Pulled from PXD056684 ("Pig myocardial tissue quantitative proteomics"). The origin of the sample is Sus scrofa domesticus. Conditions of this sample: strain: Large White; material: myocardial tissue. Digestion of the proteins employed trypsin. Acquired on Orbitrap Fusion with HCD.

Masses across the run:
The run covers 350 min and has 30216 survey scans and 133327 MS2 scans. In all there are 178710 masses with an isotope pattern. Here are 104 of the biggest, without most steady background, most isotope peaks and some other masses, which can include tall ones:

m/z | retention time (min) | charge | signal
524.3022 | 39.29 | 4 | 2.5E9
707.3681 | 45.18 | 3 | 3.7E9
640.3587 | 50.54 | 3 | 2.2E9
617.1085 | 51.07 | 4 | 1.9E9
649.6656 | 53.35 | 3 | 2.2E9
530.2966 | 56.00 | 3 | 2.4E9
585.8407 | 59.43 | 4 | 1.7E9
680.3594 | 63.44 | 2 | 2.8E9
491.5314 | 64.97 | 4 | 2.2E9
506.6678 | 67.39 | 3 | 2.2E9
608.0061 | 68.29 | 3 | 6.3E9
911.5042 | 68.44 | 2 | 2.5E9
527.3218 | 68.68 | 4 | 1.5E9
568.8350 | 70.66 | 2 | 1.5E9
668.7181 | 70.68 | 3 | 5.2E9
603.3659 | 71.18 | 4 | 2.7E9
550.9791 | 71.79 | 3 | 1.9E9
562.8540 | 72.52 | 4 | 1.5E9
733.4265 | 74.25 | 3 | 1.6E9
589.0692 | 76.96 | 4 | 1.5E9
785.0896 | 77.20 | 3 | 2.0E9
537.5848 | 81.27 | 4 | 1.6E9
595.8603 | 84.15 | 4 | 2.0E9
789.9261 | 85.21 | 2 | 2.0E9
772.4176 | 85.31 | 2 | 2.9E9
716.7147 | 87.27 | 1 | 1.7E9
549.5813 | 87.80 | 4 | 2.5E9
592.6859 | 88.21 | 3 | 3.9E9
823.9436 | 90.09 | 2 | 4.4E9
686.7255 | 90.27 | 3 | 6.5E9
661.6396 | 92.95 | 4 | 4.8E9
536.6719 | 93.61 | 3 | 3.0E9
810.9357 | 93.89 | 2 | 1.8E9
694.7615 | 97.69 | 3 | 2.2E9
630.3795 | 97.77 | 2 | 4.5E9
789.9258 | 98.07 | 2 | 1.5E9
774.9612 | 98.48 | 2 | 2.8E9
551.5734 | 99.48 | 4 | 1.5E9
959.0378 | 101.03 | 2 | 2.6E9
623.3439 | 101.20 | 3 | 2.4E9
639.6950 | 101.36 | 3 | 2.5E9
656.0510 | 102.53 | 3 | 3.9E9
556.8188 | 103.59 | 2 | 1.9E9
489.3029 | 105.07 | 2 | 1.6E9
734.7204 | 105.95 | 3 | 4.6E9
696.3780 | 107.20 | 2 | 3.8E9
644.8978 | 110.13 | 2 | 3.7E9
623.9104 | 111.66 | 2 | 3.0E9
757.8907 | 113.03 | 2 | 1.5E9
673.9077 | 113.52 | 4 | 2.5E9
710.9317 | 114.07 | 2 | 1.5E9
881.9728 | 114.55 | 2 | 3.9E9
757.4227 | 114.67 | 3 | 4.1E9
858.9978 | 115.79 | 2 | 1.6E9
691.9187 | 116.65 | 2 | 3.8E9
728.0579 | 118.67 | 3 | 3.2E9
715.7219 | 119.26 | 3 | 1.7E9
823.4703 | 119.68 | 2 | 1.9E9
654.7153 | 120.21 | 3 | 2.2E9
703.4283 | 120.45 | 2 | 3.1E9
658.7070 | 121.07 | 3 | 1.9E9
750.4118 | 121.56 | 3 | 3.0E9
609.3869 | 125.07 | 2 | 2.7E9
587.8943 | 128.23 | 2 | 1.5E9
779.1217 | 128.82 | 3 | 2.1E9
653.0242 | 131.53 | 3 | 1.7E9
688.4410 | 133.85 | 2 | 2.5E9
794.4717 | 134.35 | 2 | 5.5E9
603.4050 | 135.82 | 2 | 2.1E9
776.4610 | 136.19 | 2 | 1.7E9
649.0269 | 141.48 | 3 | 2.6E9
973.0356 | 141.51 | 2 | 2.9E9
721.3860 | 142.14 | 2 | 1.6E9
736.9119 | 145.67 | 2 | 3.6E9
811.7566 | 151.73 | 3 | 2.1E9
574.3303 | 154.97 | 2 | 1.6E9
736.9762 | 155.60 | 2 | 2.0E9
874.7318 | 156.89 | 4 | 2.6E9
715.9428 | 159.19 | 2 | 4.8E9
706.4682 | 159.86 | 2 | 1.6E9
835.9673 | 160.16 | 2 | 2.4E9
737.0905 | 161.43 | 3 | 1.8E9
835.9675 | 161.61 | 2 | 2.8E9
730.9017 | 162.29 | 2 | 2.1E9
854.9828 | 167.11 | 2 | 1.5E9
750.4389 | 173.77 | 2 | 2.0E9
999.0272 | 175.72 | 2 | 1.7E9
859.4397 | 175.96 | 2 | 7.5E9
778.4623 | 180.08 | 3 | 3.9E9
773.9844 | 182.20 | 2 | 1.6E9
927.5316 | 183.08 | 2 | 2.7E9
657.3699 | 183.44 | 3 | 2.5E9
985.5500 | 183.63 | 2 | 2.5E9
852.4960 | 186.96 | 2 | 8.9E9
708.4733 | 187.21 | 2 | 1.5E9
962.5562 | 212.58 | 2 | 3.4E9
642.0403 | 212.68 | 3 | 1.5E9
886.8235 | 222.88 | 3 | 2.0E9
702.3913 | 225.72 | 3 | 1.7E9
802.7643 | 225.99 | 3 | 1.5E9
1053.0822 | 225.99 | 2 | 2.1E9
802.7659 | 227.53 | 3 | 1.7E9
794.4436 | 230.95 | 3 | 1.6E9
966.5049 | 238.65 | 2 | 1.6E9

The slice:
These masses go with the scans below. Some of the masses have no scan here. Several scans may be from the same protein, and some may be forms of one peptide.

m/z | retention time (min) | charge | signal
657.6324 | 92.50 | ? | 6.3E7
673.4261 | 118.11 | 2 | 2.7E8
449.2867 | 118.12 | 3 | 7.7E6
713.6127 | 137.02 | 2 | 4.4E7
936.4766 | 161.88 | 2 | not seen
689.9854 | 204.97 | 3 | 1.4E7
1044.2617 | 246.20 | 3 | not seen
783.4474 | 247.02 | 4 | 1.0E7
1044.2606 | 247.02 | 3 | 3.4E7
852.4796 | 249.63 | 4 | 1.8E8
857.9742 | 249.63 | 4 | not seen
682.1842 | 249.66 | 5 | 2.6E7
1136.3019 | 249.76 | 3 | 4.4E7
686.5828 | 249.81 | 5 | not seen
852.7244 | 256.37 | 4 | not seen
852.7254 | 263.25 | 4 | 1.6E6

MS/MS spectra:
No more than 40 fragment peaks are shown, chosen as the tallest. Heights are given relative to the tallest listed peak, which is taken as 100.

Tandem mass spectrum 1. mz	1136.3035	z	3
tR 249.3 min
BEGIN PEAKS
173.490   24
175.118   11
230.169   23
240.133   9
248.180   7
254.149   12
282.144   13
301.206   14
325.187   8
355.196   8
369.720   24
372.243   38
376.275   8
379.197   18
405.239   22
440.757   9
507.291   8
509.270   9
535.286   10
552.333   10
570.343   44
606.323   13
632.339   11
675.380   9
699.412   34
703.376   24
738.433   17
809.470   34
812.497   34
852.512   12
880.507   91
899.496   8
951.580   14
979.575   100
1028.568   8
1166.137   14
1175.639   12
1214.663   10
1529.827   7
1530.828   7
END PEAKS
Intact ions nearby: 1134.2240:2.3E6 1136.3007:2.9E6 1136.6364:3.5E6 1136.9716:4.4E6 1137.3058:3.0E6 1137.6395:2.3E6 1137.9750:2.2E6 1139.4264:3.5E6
Ions assigned:
y1 175.118
intact tag 230.169
int PAA 240.133
int PGV 254.149
int PPS 282.144
b1 301.206
int PGVA 325.187
int VPTG 355.196
b2 372.243
int PPPS 379.197
int PAAAVP 507.291
int PTPAAA 509.270
int PPSPGV 535.286
b4-H2O 552.333
b4 570.343
y6 699.412
b6 738.433
b7 809.470
y7 812.497
a8 852.512
b8 880.507
a9 951.580
b9 979.575
y9 1028.568
y23(2+) 1166.137
y10 1175.639
y24(2+) 1214.663
y14 1529.827
y14 iso1 1530.828
Candidates: {"(tmt)-AAPTPAAAVPPPSPGVAPVPTGVFTDIPISNIR": "90%"}

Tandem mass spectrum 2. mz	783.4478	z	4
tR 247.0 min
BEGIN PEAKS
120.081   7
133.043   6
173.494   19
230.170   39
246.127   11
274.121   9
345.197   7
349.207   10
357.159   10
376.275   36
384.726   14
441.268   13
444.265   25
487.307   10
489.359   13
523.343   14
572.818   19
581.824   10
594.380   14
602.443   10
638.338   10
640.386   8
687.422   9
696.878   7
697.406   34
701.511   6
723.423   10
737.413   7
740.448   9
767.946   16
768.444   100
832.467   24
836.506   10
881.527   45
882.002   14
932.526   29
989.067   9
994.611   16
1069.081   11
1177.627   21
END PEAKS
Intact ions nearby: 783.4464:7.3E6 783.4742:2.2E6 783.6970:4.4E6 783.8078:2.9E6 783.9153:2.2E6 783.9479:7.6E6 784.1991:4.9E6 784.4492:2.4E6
Ions assigned:
imm F 120.081
imm C(cam) 133.043
intact tag 230.170
int IC(cam)-CO 246.127
int IC(cam) 274.121
b1 345.197
y1 376.275
b2 444.265
int EK(tmt) 487.307
y2 523.343
y3 594.380
b4 640.386
int TVEK(tmt) 687.422
b5 697.406
y4 723.423
a6 740.448
y9(2+) 767.946
b6 768.444
y10(2+) 832.467
y5 836.506
b7 881.527
y11(2+) 882.002
y12(2+) 932.526
y13(2+) 989.067
b8 994.611
y14(2+) 1069.081
y8 1177.627
Candidates: {"(tmt)-DVPVGAIIC(cam)ITVEK(tmt)PEDIEAFK(tmt)": "99%"}

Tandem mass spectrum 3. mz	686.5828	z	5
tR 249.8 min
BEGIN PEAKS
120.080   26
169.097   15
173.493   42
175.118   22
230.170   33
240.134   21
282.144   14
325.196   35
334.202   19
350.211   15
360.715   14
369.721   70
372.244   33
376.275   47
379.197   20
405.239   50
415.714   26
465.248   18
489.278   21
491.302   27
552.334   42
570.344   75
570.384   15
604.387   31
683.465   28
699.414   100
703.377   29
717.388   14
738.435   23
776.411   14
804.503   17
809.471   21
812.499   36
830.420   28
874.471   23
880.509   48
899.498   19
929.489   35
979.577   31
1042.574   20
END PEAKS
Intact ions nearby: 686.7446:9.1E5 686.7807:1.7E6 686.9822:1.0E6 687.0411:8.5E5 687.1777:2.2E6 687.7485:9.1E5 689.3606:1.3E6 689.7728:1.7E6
Ions assigned:
imm F 120.080
int AP 169.097
y1 175.118
intact tag 230.170
int PAA 240.134
int PPS 282.144
y6(2+) 350.211
b2 372.244
int PPPS 379.197
y4 489.278
b4-H2O 552.334
b4 570.344
y6 699.414
b6 738.435
y14(2+) 776.411
b7 809.471
y7 812.499
y16(2+) 874.471
b8 880.509
b9 979.577
Candidates: {"(tmt)-AAPTPAAAVPPPSPGVAPVPTGVFTDIPISNIR plus a sodium ion in place of a proton (+21.982 Da), site not determined": "40%"}

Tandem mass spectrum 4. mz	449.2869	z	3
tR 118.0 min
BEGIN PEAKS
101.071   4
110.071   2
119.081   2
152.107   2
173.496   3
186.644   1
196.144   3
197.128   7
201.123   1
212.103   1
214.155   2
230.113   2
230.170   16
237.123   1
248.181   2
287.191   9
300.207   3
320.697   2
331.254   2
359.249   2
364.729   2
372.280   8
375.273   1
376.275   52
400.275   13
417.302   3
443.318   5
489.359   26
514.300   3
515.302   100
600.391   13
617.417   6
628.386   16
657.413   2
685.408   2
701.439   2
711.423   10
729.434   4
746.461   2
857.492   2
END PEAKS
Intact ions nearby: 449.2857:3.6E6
Ions assigned:
imm Q 101.071
int TQ-H2O 212.103
int TQ 230.113
intact tag 230.170
b1 287.191
y1-NH3 359.249
a2 372.280
y1 376.275
b2 400.275
y2 489.359
b3 515.302
y3-NH3 600.391
y3 617.417
b4 628.386
y4-NH3 701.439
b5-H2O 711.423
b5 729.434
b6 857.492
Candidates: {"(tmt)-GIDLTQIK(tmt)": "99%"}

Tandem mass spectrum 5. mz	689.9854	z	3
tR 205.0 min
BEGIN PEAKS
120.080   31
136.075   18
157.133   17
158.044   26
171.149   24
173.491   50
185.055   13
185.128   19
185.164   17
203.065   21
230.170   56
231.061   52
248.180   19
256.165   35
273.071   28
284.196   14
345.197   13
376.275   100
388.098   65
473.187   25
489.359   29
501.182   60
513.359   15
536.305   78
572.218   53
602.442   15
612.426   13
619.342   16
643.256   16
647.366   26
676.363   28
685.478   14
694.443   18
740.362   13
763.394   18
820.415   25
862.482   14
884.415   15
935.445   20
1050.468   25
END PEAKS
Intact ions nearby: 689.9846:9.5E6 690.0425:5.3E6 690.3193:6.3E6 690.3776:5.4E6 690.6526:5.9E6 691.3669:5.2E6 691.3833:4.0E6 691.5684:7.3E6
Ions assigned: no assignments
Candidates: no peptide assigned

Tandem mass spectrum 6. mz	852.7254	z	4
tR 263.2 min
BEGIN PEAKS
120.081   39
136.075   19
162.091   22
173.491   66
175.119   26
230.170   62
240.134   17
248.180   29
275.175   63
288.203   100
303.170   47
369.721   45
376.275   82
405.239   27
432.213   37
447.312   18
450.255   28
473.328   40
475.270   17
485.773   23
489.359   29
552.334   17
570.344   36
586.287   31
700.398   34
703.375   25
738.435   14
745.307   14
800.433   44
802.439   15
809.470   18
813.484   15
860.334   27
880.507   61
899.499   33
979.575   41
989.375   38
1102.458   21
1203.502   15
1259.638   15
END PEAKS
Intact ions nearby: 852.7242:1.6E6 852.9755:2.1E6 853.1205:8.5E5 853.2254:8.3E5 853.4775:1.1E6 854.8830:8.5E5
Compared with scan 1, the neutral mass is about 0.98 Da heavier. Shared peaks include scan 1's b4, b6, b7, b8, b9 and y1. Shifted by that mass: scan 1's y6 to 700.398, y7 to 813.484.
Ions assigned:
imm F 120.081
y1 175.119
intact tag 230.170
int PAA 240.134
y2 288.203
b4-H2O 552.334
b4 570.344
y6 700.398
b6 738.435
b7 809.470
y7 813.484
b8 880.507
b9 979.575
Candidates: {"(tmt)-AAPTPAAAVPPPSPGVAPVPTGVFTDIPISN(deam)IR": "90%"}

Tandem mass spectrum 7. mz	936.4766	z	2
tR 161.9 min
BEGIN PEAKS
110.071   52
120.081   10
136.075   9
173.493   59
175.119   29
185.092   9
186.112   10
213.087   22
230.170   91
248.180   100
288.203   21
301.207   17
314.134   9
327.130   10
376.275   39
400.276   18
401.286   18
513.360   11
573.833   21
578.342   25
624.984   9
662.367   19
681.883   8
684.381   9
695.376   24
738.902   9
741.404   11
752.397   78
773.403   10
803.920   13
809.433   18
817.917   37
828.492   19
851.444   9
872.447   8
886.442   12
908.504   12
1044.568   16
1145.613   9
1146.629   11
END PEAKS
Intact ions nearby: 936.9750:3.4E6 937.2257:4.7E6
Ions assigned: no assignments
Candidates: unidentified

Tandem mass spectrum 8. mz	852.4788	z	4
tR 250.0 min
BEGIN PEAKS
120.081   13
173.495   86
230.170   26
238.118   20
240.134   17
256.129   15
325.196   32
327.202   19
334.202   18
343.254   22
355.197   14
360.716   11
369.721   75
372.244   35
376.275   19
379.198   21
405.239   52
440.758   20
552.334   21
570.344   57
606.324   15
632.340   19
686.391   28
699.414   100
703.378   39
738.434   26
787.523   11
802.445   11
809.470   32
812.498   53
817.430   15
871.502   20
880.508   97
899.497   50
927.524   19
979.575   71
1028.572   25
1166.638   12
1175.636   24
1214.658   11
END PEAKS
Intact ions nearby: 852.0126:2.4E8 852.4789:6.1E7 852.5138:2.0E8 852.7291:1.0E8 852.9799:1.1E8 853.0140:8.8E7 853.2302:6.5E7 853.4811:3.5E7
The same neutral mass as scan 1, in a different charge state. Shared peaks include scan 1's b7, b8, b9, y6, y7, y9, y10 and y24(2+).
Ions assigned:
imm F 120.081
intact tag 230.170
int PTG-H2O 238.118
int PAA 240.134
int PTG 256.129
int VPTG 355.197
b2 372.244
int PPPS 379.198
b4-H2O 552.334
b4 570.344
y6 699.414
b6 738.434
b7 809.470
y7 812.498
b8 880.508
y8 927.524
b9 979.575
y9 1028.572
y10 1175.636
y24(2+) 1214.658
Candidates: {"(tmt)-AAPTPAAAVPPPSPGVAPVPTGVFTDIPISNIR": "90%"}

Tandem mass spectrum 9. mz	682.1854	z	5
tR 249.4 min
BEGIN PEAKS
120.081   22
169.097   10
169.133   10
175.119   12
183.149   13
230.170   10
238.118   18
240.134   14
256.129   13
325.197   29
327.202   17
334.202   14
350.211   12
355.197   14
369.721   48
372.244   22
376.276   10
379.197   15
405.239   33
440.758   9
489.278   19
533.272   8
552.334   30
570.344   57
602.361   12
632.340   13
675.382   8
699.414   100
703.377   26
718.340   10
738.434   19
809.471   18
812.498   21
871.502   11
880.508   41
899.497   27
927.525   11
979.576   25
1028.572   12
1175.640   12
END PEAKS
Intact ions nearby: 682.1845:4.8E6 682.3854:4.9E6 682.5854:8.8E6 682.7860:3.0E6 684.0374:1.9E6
Same neutral mass as scan 1, at another charge and at about the same time. The peaks in common include scan 1's b7, b8, b9, y1, y6, y7, y9 and y10.
Ions assigned:
imm F 120.081
int AP 169.097
y1 175.119
intact tag 230.170
int PTG-H2O 238.118
int PAA 240.134
int PTG 256.129
y6(2+) 350.211
int VPTG 355.197
b2 372.244
int PPPS 379.197
y4 489.278
int PPPSPG 533.272
b4-H2O 552.334
b4 570.344
y5 602.361
y6 699.414
b6 738.434
b7 809.471
y7 812.498
b8 880.508
y8 927.525
b9 979.576
y9 1028.572
y10 1175.640
Candidates: {"(tmt)-AAPTPAAAVPPPSPGVAPVPTGVFTDIPISNIR": "90%"}

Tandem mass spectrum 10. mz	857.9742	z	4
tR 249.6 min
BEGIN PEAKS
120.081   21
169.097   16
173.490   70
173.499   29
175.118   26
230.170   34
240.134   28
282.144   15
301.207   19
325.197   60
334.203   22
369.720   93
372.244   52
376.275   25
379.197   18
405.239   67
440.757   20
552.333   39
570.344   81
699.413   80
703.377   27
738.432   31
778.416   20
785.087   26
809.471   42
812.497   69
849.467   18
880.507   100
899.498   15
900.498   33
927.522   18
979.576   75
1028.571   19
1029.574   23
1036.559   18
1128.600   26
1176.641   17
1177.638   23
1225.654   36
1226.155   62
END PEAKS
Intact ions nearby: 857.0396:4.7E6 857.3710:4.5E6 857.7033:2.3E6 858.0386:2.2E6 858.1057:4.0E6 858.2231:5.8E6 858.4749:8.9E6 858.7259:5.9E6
Ions assigned: no assignments
Candidates: not identified

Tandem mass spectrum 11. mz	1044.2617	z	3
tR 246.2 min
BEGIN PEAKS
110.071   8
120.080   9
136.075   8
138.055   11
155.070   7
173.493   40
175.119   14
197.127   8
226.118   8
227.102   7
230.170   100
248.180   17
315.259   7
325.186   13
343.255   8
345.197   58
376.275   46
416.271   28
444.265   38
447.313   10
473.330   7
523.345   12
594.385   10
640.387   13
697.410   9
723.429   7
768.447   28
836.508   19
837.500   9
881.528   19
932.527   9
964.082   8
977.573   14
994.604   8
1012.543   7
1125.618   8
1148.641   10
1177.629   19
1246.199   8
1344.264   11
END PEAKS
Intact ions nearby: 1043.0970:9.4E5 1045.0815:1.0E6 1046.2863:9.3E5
The same neutral mass as scan 2, in a different charge state. Shared peaks include scan 2's b8, y1, y2, y3, y4, y5, y8 and y12(2+).
Ions assigned:
imm F 120.080
int VP 197.127
int PE 227.102
intact tag 230.170
int PVGA 325.186
b1 345.197
y1 376.275
a2 416.271
b2 444.265
y2 523.345
y3 594.385
b4 640.387
b5 697.410
y4 723.429
b6 768.447
y5 836.508
b7 881.528
y12(2+) 932.527
b14(2+) 977.573
b8 994.604
y15(2+) 1125.618
y8 1177.629
y18(2+) 1246.199
y20(2+) 1344.264
Candidates: {"(tmt)-DVPVGAIIC(cam)ITVEK(tmt)PEDIEAFK(tmt)": "99%"}

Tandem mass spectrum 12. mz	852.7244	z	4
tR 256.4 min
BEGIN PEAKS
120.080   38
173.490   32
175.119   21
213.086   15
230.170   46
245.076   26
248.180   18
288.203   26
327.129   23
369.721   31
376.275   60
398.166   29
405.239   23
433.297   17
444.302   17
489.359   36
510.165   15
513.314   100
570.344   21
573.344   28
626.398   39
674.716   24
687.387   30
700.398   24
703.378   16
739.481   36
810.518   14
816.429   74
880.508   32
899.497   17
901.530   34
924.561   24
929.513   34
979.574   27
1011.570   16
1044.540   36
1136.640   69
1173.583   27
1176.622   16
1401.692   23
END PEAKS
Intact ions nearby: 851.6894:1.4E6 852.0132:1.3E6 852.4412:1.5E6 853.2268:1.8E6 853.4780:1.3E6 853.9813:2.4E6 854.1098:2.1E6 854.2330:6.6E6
Same precursor as scan 6, but 7 min earlier. The peaks in common include that scan's b4, b8, b9, y1, y2 and y6.
Ions assigned:
imm F 120.080
y1 175.119
intact tag 230.170
y2 288.203
b4 570.344
y6 700.398
b8 880.508
y17(2+) 899.497
b9 979.574
y10 1176.622
Candidates: {"(tmt)-AAPTPAAAVPPPSPGVAPVPTGVFTDIPISN(deam)IR": "85%"}

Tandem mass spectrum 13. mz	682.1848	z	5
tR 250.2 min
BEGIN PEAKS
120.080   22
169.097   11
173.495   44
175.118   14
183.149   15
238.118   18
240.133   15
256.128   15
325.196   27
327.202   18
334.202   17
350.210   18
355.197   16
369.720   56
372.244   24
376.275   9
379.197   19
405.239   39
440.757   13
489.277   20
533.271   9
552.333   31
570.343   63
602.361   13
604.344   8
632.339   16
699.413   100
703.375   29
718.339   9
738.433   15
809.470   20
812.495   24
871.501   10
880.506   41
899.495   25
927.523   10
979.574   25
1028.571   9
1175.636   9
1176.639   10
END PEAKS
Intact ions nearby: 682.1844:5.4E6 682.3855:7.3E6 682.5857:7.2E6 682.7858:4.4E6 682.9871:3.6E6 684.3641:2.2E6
The same neutral mass as scan 1, in a different charge state. The peaks in common include scan 1's b7, b8, b9, y1, y6, y7, y9 and y10.
Ions assigned:
imm F 120.080
int AP 169.097
y1 175.118
int PTG-H2O 238.118
int PAA 240.133
int PTG 256.128
y6(2+) 350.210
int VPTG 355.197
b2 372.244
int PPPS 379.197
y4 489.277
int PPPSPG 533.271
b4-H2O 552.333
b4 570.343
y5 602.361
y6 699.413
b6 738.433
b7 809.470
y7 812.495
b8 880.506
y8 927.523
b9 979.574
y9 1028.571
y10 1175.636
y10 iso1 1176.639
Candidates: {"(tmt)-AAPTPAAAVPPPSPGVAPVPTGVFTDIPISNIR": "90%"}

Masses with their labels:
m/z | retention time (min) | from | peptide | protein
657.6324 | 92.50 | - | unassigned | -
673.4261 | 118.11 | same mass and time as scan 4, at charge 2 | (tmt)-GIDLTQIK(tmt) | Acetyltransferase component of pyruvate dehydrogenase complex (A0A8D0S1U9)
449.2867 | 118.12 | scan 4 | (tmt)-GIDLTQIK(tmt) | Acetyltransferase component of pyruvate dehydrogenase complex (A0A8D0S1U9)
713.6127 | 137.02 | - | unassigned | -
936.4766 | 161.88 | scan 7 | unassigned | -
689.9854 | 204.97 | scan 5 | unassigned | -
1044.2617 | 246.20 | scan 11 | (tmt)-DVPVGAIIC(cam)ITVEK(tmt)PEDIEAFK(tmt) | Acetyltransferase component of pyruvate dehydrogenase complex (A0A8D0S1U9)
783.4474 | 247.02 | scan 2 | (tmt)-DVPVGAIIC(cam)ITVEK(tmt)PEDIEAFK(tmt) | Acetyltransferase component of pyruvate dehydrogenase complex (A0A8D0S1U9)
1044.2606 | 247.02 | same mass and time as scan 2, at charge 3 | (tmt)-DVPVGAIIC(cam)ITVEK(tmt)PEDIEAFK(tmt) | Acetyltransferase component of pyruvate dehydrogenase complex (A0A8D0S1U9)
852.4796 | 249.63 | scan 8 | (tmt)-AAPTPAAAVPPPSPGVAPVPTGVFTDIPISNIR | Acetyltransferase component of pyruvate dehydrogenase complex (A0A8D0S1U9)
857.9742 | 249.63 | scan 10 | unassigned | -
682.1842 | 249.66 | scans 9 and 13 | (tmt)-AAPTPAAAVPPPSPGVAPVPTGVFTDIPISNIR | Acetyltransferase component of pyruvate dehydrogenase complex (A0A8D0S1U9)
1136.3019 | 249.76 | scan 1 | (tmt)-AAPTPAAAVPPPSPGVAPVPTGVFTDIPISNIR | Acetyltransferase component of pyruvate dehydrogenase complex (A0A8D0S1U9)
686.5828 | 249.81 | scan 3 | (tmt)-AAPTPAAAVPPPSPGVAPVPTGVFTDIPISNIR + a sodium ion in place of a proton (+21.982 Da) (site open) (only a guess) | Acetyltransferase component of pyruvate dehydrogenase complex (A0A8D0S1U9), if the peptide is right
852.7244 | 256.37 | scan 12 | (tmt)-AAPTPAAAVPPPSPGVAPVPTGVFTDIPISN(deam)IR | Acetyltransferase component of pyruvate dehydrogenase complex (A0A8D0S1U9)
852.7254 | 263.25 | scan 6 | (tmt)-AAPTPAAAVPPPSPGVAPVPTGVFTDIPISN(deam)IR | Acetyltransferase component of pyruvate dehydrogenase complex (A0A8D0S1U9)

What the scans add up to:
- Scans 1, 2, 4, 6, 8, 9, 11, 12 and 13: 3 peptides of Acetyltransferase component of pyruvate dehydrogenase complex (A0A8D0S1U9). These scans cover residues 156-177, 369-376 and 397-429 of its 647 residues. Scan 3 may belong here too.